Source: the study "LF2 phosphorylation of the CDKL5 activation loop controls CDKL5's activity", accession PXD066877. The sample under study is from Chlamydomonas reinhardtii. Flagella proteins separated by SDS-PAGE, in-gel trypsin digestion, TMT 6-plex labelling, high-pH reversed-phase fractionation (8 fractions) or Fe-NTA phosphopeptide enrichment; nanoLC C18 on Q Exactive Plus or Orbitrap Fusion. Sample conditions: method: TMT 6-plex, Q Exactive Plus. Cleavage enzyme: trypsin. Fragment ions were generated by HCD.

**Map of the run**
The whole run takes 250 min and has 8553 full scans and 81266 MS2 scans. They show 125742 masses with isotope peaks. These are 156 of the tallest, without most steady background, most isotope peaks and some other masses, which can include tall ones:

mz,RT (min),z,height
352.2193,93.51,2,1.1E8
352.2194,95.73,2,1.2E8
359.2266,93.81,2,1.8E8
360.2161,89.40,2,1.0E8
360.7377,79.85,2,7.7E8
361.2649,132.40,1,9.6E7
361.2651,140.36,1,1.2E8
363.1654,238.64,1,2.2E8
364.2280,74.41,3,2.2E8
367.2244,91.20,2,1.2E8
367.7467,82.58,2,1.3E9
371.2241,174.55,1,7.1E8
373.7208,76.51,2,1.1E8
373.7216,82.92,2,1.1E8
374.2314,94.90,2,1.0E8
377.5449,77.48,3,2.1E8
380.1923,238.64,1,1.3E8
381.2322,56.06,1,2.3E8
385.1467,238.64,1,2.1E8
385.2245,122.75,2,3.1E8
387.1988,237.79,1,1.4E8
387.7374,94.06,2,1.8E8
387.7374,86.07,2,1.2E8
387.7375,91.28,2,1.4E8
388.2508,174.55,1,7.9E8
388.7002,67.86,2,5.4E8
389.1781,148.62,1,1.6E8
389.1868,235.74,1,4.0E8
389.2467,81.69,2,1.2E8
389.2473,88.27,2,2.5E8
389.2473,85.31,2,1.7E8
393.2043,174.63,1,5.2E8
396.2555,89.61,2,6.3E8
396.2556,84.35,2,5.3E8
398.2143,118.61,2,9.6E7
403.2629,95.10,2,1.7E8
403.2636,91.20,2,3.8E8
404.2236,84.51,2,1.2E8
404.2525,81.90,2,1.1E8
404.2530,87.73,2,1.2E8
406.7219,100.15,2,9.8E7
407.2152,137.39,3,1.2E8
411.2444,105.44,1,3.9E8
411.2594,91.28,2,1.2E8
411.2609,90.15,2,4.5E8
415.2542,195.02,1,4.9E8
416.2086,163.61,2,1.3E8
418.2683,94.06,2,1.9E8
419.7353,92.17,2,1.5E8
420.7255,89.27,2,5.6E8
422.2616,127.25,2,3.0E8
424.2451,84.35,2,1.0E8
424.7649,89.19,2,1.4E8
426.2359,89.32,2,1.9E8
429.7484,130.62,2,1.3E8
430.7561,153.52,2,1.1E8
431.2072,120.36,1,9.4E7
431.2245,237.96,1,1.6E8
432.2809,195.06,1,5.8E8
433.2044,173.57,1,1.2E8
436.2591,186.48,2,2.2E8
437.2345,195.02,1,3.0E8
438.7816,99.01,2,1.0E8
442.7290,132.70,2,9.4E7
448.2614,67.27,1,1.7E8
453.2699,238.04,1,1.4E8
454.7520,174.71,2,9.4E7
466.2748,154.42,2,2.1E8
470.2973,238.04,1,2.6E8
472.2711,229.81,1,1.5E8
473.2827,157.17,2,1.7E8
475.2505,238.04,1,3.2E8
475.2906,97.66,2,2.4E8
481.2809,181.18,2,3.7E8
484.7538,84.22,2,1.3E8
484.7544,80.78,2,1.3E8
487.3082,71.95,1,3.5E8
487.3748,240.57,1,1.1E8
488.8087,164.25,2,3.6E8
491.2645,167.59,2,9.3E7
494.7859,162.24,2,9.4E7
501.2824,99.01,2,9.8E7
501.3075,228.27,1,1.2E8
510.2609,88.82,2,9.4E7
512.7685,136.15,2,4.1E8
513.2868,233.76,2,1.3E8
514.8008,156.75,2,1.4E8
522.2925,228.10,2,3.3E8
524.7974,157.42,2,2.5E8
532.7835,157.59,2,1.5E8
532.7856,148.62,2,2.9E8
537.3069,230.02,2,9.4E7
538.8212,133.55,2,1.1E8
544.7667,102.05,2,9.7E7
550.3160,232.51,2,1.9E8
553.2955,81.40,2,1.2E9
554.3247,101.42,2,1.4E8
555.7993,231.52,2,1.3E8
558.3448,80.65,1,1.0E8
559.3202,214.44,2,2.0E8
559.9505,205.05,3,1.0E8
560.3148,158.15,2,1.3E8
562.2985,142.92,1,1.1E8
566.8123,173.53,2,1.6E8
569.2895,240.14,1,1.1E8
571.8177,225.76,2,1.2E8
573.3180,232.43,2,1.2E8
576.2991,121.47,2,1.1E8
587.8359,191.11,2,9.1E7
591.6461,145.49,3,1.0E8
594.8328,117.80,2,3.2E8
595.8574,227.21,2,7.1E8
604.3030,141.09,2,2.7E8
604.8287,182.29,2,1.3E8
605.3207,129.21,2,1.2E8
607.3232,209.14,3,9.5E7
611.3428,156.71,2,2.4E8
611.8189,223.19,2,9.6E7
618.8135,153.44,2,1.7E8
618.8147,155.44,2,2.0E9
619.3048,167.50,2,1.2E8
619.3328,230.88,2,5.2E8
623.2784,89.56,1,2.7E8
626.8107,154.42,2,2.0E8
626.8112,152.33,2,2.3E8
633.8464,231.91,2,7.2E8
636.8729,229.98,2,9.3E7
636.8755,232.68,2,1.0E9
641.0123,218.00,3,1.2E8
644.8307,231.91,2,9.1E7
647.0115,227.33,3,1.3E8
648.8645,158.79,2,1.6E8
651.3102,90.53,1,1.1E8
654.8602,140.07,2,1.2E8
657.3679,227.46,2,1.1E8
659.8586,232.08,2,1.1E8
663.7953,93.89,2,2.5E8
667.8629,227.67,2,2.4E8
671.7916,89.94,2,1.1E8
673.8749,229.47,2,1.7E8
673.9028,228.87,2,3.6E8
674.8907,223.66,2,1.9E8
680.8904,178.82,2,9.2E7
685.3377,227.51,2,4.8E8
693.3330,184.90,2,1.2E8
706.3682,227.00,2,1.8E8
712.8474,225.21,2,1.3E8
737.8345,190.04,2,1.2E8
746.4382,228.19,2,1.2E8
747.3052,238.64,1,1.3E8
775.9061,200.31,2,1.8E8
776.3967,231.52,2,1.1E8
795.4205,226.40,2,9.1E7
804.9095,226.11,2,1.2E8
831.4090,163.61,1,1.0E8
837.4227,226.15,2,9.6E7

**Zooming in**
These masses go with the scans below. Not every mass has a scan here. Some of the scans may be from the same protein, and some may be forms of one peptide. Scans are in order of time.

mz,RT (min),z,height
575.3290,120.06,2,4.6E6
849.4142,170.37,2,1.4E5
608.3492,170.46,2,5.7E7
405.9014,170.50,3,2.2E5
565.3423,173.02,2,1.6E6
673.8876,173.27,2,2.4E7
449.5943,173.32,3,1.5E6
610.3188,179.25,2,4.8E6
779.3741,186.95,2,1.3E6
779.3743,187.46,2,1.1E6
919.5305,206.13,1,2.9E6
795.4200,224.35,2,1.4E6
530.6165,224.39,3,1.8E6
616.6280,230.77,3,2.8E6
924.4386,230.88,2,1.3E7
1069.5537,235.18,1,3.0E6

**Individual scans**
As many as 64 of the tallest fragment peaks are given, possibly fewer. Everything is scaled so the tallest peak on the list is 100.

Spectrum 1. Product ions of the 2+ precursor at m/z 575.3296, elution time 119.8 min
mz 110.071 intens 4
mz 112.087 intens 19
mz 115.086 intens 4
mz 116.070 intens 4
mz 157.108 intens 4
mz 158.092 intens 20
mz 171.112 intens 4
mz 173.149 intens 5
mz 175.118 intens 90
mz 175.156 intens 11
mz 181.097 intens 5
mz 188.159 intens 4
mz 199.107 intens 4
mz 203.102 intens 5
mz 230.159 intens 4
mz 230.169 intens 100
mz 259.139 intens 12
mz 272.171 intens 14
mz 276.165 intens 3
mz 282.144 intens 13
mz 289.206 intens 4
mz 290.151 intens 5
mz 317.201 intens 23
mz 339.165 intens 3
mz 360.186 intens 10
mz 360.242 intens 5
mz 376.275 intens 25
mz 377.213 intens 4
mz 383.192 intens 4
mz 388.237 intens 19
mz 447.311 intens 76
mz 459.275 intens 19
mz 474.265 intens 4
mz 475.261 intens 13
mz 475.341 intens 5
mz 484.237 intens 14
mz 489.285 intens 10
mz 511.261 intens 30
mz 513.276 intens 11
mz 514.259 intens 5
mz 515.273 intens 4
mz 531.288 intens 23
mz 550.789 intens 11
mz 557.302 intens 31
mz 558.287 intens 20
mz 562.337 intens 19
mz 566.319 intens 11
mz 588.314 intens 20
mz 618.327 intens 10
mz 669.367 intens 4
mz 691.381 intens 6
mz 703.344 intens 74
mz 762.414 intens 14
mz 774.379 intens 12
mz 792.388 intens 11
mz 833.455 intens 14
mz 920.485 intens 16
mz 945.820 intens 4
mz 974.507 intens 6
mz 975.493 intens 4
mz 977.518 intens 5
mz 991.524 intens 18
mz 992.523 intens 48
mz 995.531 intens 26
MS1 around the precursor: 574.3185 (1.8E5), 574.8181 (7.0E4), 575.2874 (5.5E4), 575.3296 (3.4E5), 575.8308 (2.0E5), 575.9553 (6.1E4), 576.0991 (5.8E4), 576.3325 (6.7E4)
Peak assignments: whole tag = 230.169, a1 = 289.206, b1 = 317.201, a2 = 360.242, y1 = 376.275, b2 = 388.237, y2 = 447.311, b3 = 459.275, y3 = 562.337, parent-H2O++ = 566.319, b4 = 588.314, y4 = 691.381, b5 = 703.344, y5 = 762.414, b6 = 774.379, y6 = 833.455
Suggested sequence: [+229.1629]-SAAEDAK[+229.1629]
ID confidence: very high, 99%
Could also be: none in contention
From: Deleted in lung and esophageal cancer protein 1 Ig-like domain-containing protein (CHLRE_06g296850v5, A0A2K3DQM4)

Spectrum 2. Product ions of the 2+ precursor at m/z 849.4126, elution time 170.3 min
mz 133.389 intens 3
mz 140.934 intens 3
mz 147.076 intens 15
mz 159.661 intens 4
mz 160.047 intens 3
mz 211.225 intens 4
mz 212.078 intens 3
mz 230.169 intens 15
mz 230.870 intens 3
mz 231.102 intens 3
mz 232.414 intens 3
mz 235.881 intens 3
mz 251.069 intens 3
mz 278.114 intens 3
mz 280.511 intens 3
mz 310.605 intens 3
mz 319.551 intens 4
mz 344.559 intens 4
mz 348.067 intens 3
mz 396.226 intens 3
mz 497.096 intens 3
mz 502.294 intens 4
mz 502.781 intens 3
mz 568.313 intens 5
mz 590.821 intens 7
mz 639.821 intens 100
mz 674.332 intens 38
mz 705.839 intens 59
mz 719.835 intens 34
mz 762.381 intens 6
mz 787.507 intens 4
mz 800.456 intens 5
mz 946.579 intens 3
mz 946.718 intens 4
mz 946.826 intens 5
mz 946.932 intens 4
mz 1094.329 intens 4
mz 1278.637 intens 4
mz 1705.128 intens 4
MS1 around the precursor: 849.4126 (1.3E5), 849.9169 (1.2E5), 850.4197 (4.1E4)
Peak assignments: -
Suggested sequence: unassigned

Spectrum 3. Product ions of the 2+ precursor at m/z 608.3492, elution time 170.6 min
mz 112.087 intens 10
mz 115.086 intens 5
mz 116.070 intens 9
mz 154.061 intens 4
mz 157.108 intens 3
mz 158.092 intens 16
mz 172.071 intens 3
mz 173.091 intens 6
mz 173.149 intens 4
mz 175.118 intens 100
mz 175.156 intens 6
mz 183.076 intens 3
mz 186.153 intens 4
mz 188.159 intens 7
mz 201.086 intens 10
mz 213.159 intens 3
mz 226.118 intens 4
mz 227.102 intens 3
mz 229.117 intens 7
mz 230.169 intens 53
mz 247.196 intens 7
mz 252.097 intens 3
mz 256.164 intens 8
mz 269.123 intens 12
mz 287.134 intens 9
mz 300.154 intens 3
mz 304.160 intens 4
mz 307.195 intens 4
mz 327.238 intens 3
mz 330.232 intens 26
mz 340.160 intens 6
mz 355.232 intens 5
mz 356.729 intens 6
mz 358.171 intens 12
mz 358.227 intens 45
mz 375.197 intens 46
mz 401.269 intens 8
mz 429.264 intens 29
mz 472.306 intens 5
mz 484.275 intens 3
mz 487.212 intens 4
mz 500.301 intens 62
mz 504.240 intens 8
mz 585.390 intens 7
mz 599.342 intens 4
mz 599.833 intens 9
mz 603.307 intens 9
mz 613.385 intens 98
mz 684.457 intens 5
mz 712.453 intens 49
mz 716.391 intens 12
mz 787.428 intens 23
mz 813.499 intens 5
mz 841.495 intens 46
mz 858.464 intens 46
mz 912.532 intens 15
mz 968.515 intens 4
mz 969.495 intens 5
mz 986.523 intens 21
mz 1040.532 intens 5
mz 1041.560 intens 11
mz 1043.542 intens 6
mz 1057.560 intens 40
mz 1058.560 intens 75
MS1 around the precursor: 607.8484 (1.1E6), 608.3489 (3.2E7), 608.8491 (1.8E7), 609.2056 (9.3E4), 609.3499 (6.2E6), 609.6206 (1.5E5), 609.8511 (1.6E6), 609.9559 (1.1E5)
Peak assignments: Imm-R-NH3 = 112.087, y1-H2O = 157.108, y1-NH3 = 158.092, int(EA-CO) = 173.091, y1 = 175.118, int(EA-H2O) = 183.076, int(EA) = 201.086, int(LV) = 213.159, int(VE) = 229.117, whole tag = 230.169, int(AAL) = 256.164, y2-NH3 = 287.134, int(VEA) = 300.154, y2 = 304.160, a1 = 330.232, int(AALV) = 355.232, y3-NH3 = 358.171, b1 = 358.227, y3 = 375.197, a2 = 401.269, b2 = 429.264, a3 = 472.306, y4-NH3 = 487.212, b3 = 500.301, y4 = 504.240, a4 = 585.390, parent-H2O++ = 599.342, parent-NH3++ = 599.833, y5 = 603.307, b4 = 613.385, a5 = 684.457, b5 = 712.453, y6 = 716.391, y7 = 787.428, a6 = 813.499, b6 = 841.495, y8 = 858.464, b7 = 912.532
Suggested sequence: [+229.1629]-QAALVEAER
ID confidence: very high, 99%
Could also be: none in contention
From: Flagellar radial spoke protein 2 (RSP2, Q6UBQ3)

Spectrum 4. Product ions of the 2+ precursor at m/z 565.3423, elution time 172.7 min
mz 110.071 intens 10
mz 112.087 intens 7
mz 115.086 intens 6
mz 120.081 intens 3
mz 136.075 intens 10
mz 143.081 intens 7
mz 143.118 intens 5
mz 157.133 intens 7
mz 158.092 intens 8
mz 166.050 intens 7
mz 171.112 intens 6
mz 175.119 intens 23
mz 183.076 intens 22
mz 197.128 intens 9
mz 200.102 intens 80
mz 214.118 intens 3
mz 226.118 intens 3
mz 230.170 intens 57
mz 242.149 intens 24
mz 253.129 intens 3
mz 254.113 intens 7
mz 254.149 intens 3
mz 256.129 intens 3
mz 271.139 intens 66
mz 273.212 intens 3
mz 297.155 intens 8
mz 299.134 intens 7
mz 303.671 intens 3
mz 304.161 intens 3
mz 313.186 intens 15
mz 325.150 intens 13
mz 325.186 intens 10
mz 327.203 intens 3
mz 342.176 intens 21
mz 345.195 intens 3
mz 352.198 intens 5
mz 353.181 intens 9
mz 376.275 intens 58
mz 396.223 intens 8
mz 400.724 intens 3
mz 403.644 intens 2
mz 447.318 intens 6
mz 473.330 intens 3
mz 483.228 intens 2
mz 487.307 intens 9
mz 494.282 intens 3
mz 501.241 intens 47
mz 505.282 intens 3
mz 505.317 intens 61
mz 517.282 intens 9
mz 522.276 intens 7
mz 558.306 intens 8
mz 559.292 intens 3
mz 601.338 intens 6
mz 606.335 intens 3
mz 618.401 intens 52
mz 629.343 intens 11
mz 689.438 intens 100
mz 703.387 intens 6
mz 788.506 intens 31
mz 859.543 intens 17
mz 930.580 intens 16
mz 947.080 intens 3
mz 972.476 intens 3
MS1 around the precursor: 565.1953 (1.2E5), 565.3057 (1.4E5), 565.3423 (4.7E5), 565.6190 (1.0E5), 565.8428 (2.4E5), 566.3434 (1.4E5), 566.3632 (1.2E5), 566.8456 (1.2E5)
Peak assignments: int(AA-CO) = 115.086, int(AA) = 143.081, int(AV-CO) = 143.118, int(AV) = 171.112, b2-NH3 = 183.076, b2 = 200.102, whole tag = 230.170, int(AAV) = 242.149, b3-H2O = 253.129, b3-NH3 = 254.113, b3 = 271.139, int(AAVA) = 313.186, b4-NH3 = 325.150, b4 = 342.176, y1 = 376.275, y2-H2O = 487.307, y2 = 505.317, y3 = 618.401, y4 = 689.438, y5 = 788.506, y6 = 859.543, y7 = 930.580
Suggested sequence: AQAAVALEK[+229.1629]
ID confidence: very high, 99%
Could also be: none in contention
From: Flagellar radial spoke protein 2 (RSP2, Q6UBQ3)

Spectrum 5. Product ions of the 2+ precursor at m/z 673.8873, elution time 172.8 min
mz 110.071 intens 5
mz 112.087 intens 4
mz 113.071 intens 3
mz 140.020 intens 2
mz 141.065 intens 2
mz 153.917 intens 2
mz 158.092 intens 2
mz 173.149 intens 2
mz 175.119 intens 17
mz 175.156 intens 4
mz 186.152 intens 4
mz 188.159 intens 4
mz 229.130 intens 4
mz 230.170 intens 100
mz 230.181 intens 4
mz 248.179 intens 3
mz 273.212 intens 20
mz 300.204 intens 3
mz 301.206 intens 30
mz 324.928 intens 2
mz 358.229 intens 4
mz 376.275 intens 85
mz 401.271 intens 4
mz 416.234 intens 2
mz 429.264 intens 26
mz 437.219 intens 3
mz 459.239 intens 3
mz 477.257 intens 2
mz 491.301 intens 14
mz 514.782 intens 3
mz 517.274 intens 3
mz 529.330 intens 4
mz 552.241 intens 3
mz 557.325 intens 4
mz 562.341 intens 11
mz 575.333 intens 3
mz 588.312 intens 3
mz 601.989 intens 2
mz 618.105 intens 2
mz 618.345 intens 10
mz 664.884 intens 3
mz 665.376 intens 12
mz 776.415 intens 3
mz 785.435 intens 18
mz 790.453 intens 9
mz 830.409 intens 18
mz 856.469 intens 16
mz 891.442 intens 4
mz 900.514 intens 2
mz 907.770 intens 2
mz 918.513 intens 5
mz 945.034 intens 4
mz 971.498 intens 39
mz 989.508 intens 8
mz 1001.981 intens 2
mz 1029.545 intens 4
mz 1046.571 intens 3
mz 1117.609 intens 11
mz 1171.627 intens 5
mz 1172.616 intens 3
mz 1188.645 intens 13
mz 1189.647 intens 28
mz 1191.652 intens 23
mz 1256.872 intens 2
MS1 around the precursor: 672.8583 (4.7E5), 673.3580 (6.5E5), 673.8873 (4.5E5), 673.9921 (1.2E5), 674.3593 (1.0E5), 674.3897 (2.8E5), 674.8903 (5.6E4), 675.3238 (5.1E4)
Peak assignments: whole tag = 230.170, a1 = 273.212, b1 = 301.206, y1 = 376.275, a2 = 401.271, b2 = 429.264, y2 = 491.301, y7-H2O++ = 514.782, a3 = 529.330, b3 = 557.325, y3 = 562.341, parent-H2O++ = 664.884, parent-NH3++ = 665.376, b5 = 785.435, y5 = 790.453, b6 = 856.469, y6-H2O = 900.514, y6 = 918.513, b7 = 971.498, y7-NH3 = 1029.545, y7 = 1046.571
Suggested sequence: [+229.1629]-AQQDLADK[+229.1629]
ID confidence: very high, 99%
Could also be: none in contention
From: Flagellar radial spoke protein 2 (RSP2, Q6UBQ3)

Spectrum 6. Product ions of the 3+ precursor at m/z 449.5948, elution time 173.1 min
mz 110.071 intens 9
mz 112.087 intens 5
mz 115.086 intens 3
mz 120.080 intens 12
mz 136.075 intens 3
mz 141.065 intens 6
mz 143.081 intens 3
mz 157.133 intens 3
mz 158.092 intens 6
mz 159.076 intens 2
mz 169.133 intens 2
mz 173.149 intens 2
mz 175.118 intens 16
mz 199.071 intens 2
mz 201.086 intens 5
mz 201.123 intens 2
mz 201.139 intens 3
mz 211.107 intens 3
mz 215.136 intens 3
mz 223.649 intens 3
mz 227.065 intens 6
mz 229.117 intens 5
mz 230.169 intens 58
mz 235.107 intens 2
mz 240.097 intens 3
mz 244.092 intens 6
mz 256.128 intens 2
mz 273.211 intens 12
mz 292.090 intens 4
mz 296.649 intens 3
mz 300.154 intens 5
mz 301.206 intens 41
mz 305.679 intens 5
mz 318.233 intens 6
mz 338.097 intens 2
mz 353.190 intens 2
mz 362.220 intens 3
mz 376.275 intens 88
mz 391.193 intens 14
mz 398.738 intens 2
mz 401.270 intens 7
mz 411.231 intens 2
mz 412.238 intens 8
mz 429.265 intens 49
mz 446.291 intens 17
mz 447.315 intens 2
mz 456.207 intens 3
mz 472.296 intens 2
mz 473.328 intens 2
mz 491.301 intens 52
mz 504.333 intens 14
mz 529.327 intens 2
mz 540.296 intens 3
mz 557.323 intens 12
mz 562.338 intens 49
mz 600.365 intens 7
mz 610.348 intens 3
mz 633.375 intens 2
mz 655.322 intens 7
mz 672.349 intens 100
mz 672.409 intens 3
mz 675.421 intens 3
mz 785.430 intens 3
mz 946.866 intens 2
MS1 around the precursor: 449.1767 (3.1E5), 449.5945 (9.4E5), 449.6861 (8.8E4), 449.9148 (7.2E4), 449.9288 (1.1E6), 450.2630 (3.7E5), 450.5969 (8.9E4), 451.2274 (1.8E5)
Same neutral mass as scan 5, in a different charge state and at about the same time. The peaks in common include scan 5's b1, b2, b3, b5, y1, y2 and y3.
Peak assignments: int(DL-CO) = 201.123, int(DL) = 229.117, whole tag = 230.169, int(QD) = 244.092, a1 = 273.211, int(DLA) = 300.154, b1 = 301.206, y1 = 376.275, a2 = 401.270, b2-NH3 = 412.238, b2 = 429.265, y2 = 491.301, a3 = 529.327, b3-NH3 = 540.296, b3 = 557.323, y3 = 562.338, b4-NH3 = 655.322, b4 = 672.349, y4 = 675.421, b5 = 785.430
Suggested sequence: [+229.1629]-AQQDLADK[+229.1629]
ID confidence: very high, 99%
Could also be: none in contention
From: Flagellar radial spoke protein 2 (RSP2, Q6UBQ3)

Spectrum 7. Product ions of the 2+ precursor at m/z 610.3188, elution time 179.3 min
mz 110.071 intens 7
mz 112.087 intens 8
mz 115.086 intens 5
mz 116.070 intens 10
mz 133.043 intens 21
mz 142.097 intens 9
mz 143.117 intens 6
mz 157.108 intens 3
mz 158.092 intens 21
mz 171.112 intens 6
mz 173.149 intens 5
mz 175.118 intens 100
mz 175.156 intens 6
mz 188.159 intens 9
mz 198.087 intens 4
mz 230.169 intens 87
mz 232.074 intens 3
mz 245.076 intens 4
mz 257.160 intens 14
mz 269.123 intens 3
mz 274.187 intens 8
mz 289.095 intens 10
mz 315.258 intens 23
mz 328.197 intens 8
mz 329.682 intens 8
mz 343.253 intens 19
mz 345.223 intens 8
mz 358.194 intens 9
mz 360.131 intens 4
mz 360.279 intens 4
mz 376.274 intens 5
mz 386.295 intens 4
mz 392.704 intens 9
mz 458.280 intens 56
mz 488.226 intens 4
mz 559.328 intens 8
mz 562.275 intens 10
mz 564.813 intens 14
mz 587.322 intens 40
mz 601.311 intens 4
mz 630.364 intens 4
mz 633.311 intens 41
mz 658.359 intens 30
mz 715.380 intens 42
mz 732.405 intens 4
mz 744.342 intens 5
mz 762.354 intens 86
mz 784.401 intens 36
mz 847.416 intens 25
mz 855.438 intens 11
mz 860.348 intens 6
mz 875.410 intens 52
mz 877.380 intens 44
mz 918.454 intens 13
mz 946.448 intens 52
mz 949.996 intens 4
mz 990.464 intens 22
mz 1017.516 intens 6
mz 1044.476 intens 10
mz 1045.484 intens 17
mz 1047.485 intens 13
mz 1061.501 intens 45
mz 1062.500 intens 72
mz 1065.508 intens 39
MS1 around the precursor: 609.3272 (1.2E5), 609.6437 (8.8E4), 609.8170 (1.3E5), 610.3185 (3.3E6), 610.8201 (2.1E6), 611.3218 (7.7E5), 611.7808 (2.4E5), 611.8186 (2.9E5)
Peak assignments: Imm-R-NH3 = 112.087, Imm-C(cam) = 133.043, int(AV-CO) = 143.117, y1-H2O = 157.108, y1-NH3 = 158.092, int(AV) = 171.112, y1 = 175.118, whole tag = 230.169, int(C[+57.0215]A) = 232.074, int(DE) = 245.076, y2-NH3 = 257.160, y2 = 274.187, int(AGC[+57.0215]) = 289.095, a1 = 315.258, y3-NH3 = 328.197, b1 = 343.253, y3 = 345.223, int(AGC[+57.0215]A) = 360.131, b2 = 458.280, y4-NH3 = 488.226, a3 = 559.328, y5 = 562.275, b3 = 587.322, parent-H2O++ = 601.311, a4 = 630.364, y6 = 633.311, b4 = 658.359, b5 = 715.380, y7-H2O = 744.342, y7 = 762.354, a6 = 847.416, y8-NH3 = 860.348, b6 = 875.410, y8 = 877.380, a7 = 918.454, b7 = 946.448
Suggested sequence: [+229.1629]-LDEAGC[+57.0215]AVR
ID confidence: very high, 99%
Could also be: none in contention
From: WW domain-containing protein (CHLRE_10g421950v5, A0A2K3D995)

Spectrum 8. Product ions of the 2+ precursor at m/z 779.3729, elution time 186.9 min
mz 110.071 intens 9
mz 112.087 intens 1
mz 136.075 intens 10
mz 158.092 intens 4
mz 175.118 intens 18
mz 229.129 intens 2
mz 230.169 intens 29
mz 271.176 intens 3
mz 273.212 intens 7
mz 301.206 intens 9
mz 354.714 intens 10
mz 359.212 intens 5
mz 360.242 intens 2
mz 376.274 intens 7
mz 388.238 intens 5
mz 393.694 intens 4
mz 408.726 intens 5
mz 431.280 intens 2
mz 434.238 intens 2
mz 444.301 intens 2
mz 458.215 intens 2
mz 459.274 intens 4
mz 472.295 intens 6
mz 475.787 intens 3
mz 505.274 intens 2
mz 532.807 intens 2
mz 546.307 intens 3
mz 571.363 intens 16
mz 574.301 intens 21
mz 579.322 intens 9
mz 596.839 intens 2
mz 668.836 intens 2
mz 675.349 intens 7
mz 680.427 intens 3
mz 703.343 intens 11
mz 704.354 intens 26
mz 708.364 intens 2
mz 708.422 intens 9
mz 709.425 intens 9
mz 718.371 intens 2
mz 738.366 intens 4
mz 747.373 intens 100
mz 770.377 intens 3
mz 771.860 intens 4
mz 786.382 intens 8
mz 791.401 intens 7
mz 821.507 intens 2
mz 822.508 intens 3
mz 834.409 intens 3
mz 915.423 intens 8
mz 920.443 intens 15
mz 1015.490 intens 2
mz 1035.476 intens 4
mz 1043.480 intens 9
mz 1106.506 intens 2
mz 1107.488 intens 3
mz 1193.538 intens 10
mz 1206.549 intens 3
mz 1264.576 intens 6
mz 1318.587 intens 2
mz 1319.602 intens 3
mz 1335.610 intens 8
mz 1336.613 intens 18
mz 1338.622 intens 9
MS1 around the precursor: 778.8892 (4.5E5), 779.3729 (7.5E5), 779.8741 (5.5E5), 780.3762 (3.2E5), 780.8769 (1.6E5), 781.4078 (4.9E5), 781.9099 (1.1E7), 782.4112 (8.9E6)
Peak assignments: Imm-R-NH3 = 112.087, Imm-Y = 136.075, y1-NH3 = 158.092, y1 = 175.118, whole tag = 230.169, y2-NH3 = 271.176, a1 = 273.212, b1 = 301.206, a2 = 360.242, b2 = 388.238, a3 = 431.280, y3-NH3 = 434.238, b3 = 459.274, a4 = 546.307, b4 = 574.301, y4 = 579.322, a5 = 675.349, b5 = 703.343, y5 = 708.364, parent-CH4SO++ = 747.373, b6-CH4SO = 786.382, y6-CH4SO = 791.401, b7-CH4SO = 915.423, y7-CH4SO = 920.443, y8-CH4SO = 1035.476, b8-CH4SO = 1043.480, y9-CH4SO = 1106.506, b8 = 1107.488, y10-CH4SO = 1193.538, b9-CH4SO = 1206.549
Suggested sequence: [+229.1629]-ASADEM[+15.9949]EQYLR
ID confidence: very high, 99%
Could also be: none in contention
From: Deleted in lung and esophageal cancer protein 1 Ig-like domain-containing protein (CHLRE_06g296850v5, A0A2K3DQM4)

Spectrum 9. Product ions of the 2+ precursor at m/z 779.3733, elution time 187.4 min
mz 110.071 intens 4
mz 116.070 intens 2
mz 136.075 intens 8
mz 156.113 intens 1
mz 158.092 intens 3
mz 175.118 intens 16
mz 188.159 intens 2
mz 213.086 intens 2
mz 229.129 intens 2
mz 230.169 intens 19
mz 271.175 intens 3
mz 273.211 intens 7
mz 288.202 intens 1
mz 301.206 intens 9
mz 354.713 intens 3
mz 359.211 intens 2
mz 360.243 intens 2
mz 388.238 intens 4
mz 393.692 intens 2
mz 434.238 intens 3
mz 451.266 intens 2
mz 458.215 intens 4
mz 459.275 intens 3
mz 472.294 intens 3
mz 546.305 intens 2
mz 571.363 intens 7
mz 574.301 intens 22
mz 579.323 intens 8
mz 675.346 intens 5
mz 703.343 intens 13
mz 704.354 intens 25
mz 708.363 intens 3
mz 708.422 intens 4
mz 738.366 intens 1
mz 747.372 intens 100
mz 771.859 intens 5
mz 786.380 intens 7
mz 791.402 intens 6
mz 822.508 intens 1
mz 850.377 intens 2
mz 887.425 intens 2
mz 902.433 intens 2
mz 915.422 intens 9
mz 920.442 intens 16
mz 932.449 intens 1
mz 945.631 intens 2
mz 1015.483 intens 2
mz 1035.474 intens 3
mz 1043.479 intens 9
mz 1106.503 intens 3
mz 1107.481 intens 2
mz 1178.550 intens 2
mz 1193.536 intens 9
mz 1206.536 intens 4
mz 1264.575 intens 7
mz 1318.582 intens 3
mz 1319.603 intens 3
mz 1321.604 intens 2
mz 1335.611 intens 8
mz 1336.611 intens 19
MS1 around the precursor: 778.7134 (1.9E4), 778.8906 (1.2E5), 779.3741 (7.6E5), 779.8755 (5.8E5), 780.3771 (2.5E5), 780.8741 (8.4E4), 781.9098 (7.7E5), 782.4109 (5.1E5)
The same precursor as scan 8. Shared peaks include scan 8's b2, b3, b4, b5, b8, y1, y4 and y5.
Peak assignments: Imm-Y = 136.075, y1-NH3 = 158.092, y1 = 175.118, whole tag = 230.169, y2-NH3 = 271.175, a1 = 273.211, y2 = 288.202, b1 = 301.206, a2 = 360.243, b2 = 388.238, y3-NH3 = 434.238, y3 = 451.266, b3 = 459.275, a4 = 546.305, b4 = 574.301, y4 = 579.323, a5 = 675.346, b5 = 703.343, y5 = 708.363, parent-CH4SO++ = 747.372, b6-CH4SO = 786.380, y6-CH4SO = 791.402, b6 = 850.377, b7-CH4SO = 915.422, y7-CH4SO = 920.442, y8-CH4SO = 1035.474, b8-CH4SO = 1043.479, y9-CH4SO = 1106.503, b8 = 1107.481, y10-CH4SO = 1193.536, b9-CH4SO = 1206.536
Suggested sequence: [+229.1629]-ASADEM[+15.9949]EQYLR
ID confidence: very high, 99%
Could also be: none in contention
From: Deleted in lung and esophageal cancer protein 1 Ig-like domain-containing protein (CHLRE_06g296850v5, A0A2K3DQM4)

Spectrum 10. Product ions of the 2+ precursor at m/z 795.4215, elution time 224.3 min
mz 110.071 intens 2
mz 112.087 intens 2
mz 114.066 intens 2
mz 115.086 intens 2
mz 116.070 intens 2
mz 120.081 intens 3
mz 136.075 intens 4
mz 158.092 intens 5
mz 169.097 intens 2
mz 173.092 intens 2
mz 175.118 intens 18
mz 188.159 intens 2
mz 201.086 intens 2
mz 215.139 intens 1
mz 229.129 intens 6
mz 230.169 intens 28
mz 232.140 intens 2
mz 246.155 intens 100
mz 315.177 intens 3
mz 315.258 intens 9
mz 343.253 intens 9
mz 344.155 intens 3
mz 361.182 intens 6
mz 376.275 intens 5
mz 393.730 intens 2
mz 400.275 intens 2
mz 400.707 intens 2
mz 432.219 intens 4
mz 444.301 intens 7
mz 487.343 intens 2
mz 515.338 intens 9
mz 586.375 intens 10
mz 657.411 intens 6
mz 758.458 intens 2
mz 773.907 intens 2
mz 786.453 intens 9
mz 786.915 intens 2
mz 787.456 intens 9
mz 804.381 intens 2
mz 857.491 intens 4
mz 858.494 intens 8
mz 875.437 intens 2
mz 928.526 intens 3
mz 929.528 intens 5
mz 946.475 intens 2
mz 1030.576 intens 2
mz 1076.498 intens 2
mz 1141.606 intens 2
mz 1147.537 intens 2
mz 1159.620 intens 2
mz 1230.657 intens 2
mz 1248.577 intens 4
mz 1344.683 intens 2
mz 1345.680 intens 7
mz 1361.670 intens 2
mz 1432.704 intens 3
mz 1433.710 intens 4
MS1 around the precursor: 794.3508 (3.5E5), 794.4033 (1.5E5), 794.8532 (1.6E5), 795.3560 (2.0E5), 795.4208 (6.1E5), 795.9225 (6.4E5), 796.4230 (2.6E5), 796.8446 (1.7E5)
Peak assignments: Imm-R-NH3 = 112.087, y1-NH3 = 158.092, int(TA) = 173.092, y1 = 175.118, int(AE) = 201.086, y2-NH3 = 229.129, whole tag = 230.169, y2 = 246.155, a1 = 315.258, b1 = 343.253, y3-NH3 = 344.155, y3 = 361.182, y4 = 432.219, b2 = 444.301, a3 = 487.343, b3 = 515.338, b4 = 586.375, b5 = 657.411, a6 = 758.458, b6 = 786.453, y8 = 804.381, b7 = 857.491, b8 = 928.526, b12 = 1344.683
Suggested sequence: [+229.1629]-LTAAAEAATEADAR
ID confidence: very high, 99%
Could also be: none in contention
From: Flagellar radial spoke protein 2 (RSP2, Q6UBQ3)

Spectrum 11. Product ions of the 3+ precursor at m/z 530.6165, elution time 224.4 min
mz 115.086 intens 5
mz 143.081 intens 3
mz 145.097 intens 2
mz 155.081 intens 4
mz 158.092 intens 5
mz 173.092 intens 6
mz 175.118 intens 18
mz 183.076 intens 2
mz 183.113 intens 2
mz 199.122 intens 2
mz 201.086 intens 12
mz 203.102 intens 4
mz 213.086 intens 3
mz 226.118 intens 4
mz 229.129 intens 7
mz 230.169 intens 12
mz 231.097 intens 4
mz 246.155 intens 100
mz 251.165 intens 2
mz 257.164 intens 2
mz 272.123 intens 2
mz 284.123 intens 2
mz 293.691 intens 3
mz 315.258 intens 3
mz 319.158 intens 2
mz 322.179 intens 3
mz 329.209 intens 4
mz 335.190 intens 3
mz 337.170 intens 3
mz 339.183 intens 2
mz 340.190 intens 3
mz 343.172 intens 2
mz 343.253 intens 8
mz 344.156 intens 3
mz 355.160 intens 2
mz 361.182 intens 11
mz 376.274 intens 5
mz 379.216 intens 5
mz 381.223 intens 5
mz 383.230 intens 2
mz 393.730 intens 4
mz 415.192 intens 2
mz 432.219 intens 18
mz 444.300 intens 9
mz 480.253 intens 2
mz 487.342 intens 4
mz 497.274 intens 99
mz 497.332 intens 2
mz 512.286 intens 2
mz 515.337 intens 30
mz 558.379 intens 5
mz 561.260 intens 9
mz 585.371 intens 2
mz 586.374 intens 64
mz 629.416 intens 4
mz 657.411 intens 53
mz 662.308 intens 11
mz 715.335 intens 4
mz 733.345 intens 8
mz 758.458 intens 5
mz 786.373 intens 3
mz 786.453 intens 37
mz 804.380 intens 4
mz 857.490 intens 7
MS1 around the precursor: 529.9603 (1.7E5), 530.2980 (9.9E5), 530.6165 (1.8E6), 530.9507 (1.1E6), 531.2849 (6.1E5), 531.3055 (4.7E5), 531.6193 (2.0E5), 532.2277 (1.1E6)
The same neutral mass as scan 10, at another charge and at about the same time. Shared peaks include that scan's b5, b6, b7, y1, y2, y3, y4 and y8.
Peak assignments: int(AA-CO) = 115.086, int(AA) = 143.081, int(TA-CO) = 145.097, int(TA-H2O) = 155.081, y1-NH3 = 158.092, int(TA) = 173.092, y1 = 175.118, int(AE-H2O) = 183.076, int(AE) = 201.086, int(TE-CO) = 203.102, int(TE-H2O) = 213.086, y2-NH3 = 229.129, whole tag = 230.169, int(TE) = 231.097, y2 = 246.155, int(AAE) = 272.123, a1 = 315.258, y3-H2O = 343.172, b1 = 343.253, y3-NH3 = 344.156, y3 = 361.182, y4-NH3 = 415.192, y4 = 432.219, b2 = 444.300, a3 = 487.342, b3-H2O = 497.332, b3 = 515.337, a4 = 558.379, y5 = 561.260, b4 = 586.374, a5 = 629.416, b5 = 657.411, y6 = 662.308, y7-H2O = 715.335, y7 = 733.345, a6 = 758.458, y8-H2O = 786.373, b6 = 786.453, y8 = 804.380, b7 = 857.490
Suggested sequence: [+229.1629]-LTAAAEAATEADAR
ID confidence: very high, 99%
Could also be: none in contention
From: Flagellar radial spoke protein 2 (RSP2, Q6UBQ3)

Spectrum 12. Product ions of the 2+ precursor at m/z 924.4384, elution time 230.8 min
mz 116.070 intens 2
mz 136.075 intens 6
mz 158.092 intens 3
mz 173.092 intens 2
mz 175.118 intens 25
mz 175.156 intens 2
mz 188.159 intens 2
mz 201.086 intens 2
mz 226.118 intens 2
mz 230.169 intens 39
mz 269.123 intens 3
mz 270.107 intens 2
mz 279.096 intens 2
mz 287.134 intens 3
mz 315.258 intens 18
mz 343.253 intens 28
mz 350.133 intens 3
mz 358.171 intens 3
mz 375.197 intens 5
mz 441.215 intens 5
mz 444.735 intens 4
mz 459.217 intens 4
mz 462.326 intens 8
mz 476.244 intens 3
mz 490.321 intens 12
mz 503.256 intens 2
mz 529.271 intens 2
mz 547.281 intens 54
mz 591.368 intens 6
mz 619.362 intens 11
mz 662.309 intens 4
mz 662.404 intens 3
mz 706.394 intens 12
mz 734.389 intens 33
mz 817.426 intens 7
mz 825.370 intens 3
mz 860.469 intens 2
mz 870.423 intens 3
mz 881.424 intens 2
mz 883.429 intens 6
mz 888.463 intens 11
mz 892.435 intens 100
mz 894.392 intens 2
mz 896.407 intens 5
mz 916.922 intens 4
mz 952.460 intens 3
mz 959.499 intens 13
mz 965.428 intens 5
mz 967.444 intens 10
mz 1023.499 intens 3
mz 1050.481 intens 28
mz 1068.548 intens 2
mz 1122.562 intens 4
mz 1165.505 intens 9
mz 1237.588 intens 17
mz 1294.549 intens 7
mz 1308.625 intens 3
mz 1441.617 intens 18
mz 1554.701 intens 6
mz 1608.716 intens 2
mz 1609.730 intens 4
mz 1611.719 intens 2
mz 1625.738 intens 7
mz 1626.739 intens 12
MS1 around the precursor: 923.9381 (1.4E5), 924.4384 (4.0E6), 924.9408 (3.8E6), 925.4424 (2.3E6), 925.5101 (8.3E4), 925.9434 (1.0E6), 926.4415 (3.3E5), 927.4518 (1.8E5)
Peak assignments: Imm-Y = 136.075, y1-NH3 = 158.092, int(AT) = 173.092, y1 = 175.118, int(AE) = 201.086, whole tag = 230.169, int(YD) = 279.096, y2-NH3 = 287.134, a1 = 315.258, b1 = 343.253, int(AYD) = 350.133, y3-NH3 = 358.171, y3 = 375.197, y4-NH3 = 459.217, a2 = 462.326, y4 = 476.244, b2 = 490.321, y5-H2O = 529.271, y5 = 547.281, a3 = 591.368, b3 = 619.362, y6 = 662.309, a4 = 706.394, b4 = 734.389, b5-CH4SO = 817.426, y7 = 825.370, b5 = 881.424, b6-CH4SO = 888.463, parent-CH4SO++ = 892.435, y8 = 896.407, b6 = 952.460, b7-CH4SO = 959.499, y9 = 967.444, b7 = 1023.499, y10-CH4SO = 1050.481, b8-CH4SO = 1122.562, y11-CH4SO = 1165.505, b9-CH4SO = 1237.588, y12-CH4SO = 1294.549, b10-CH4SO = 1308.625, y13-CH4SO = 1441.617
Suggested sequence: [+229.1629]-LFEDM[+15.9949]AAYDATAER
ID confidence: very high, 99%
Could also be: none in contention
From: Flagellar radial spoke protein 2 (RSP2, Q6UBQ3)

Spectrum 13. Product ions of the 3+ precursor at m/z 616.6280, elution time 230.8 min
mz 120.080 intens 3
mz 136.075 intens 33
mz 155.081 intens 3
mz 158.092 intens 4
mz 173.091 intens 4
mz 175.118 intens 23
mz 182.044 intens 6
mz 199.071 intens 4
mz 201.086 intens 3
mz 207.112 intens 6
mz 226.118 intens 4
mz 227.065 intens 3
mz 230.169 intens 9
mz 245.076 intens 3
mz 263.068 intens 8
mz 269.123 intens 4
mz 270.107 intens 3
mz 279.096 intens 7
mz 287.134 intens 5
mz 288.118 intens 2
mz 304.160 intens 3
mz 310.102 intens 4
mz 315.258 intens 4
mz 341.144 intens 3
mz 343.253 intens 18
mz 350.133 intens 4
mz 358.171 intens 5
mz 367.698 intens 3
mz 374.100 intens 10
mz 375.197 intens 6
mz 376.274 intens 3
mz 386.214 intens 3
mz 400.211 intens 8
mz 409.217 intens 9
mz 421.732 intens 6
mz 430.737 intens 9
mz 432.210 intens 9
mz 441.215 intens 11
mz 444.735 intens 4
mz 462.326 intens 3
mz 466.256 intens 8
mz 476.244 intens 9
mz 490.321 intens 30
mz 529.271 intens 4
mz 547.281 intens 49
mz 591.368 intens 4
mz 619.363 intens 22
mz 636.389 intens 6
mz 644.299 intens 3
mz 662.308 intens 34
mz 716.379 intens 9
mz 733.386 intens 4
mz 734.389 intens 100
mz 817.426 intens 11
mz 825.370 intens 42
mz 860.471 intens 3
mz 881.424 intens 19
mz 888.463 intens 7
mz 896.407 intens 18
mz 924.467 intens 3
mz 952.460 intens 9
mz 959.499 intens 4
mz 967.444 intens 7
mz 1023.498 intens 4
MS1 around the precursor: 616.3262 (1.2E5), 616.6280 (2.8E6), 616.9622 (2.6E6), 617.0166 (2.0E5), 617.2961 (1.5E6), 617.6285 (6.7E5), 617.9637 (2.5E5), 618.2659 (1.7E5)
Same neutral mass as scan 12, at another charge and at about the same time. Recurring here: scan 12's y1, y3, y4, y5, y6, y7, y8 and y9.
Peak assignments: Imm-F = 120.080, Imm-Y = 136.075, int(AT-H2O) = 155.081, y1-NH3 = 158.092, int(AT) = 173.091, y1 = 175.118, int(AE) = 201.086, int(ED-H2O) = 227.065, whole tag = 230.169, int(ED) = 245.076, int(DM[+15.9949]) = 263.068, int(DAT-H2O) = 270.107, int(YD) = 279.096, y2-NH3 = 287.134, int(DAT) = 288.118, y2 = 304.160, a1 = 315.258, b1 = 343.253, int(AYD) = 350.133, y3-NH3 = 358.171, y3 = 375.197, a2 = 462.326, y4 = 476.244, b2 = 490.321, y5-H2O = 529.271, y5 = 547.281, a3 = 591.368, b3 = 619.363, y6-H2O = 644.299, y6 = 662.308, b4-H2O = 716.379, b4 = 734.389, b5-CH4SO = 817.426, y7 = 825.370, b5 = 881.424, b6-CH4SO = 888.463, y8 = 896.407, a6 = 924.467, b6 = 952.460, b7-CH4SO = 959.499, y9 = 967.444, b7 = 1023.498
Suggested sequence: [+229.1629]-LFEDM[+15.9949]AAYDATAER
ID confidence: very high, 99%
Could also be: none in contention
From: Flagellar radial spoke protein 2 (RSP2, Q6UBQ3)

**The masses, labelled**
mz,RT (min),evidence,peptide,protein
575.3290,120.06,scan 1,[+229.1629]-SAAEDAK[+229.1629],Deleted in lung and esophageal cancer protein 1 Ig-like domain-containing protein (A0A2K3DQM4)
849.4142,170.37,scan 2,unlabelled,-
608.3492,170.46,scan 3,[+229.1629]-QAALVEAER,RSP2
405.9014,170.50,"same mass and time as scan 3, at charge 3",[+229.1629]-QAALVEAER,RSP2
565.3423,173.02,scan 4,AQAAVALEK[+229.1629],RSP2
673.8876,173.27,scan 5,[+229.1629]-AQQDLADK[+229.1629],RSP2
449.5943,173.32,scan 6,[+229.1629]-AQQDLADK[+229.1629],RSP2
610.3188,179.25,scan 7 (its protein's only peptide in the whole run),[+229.1629]-LDEAGC[+57.0215]AVR,WW domain-containing protein (A0A2K3D995) (rests on one peptide)
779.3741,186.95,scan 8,[+229.1629]-ASADEM[+15.9949]EQYLR,Deleted in lung and esophageal cancer protein 1 Ig-like domain-containing protein (A0A2K3DQM4)
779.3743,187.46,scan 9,[+229.1629]-ASADEM[+15.9949]EQYLR,Deleted in lung and esophageal cancer protein 1 Ig-like domain-containing protein (A0A2K3DQM4)
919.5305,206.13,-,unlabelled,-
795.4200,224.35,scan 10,[+229.1629]-LTAAAEAATEADAR,RSP2
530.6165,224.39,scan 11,[+229.1629]-LTAAAEAATEADAR,RSP2
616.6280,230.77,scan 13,[+229.1629]-LFEDM[+15.9949]AAYDATAER,RSP2
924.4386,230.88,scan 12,[+229.1629]-LFEDM[+15.9949]AAYDATAER,RSP2
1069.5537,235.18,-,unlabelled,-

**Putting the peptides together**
- Scans 1, 8 and 9: 2 peptides of Deleted in lung and esophageal cancer protein 1 Ig-like domain-containing protein (CHLRE_06g296850v5, A0A2K3DQM4). These scans cover residues 64-81 of its 2215 residues.
- Scans 3, 4, 5, 6, 10, 11, 12 and 13: 5 peptides of Flagellar radial spoke protein 2 (RSP2, Q6UBQ3). These scans cover residues 440-462, 525-538 and 599-615 of its 738 residues.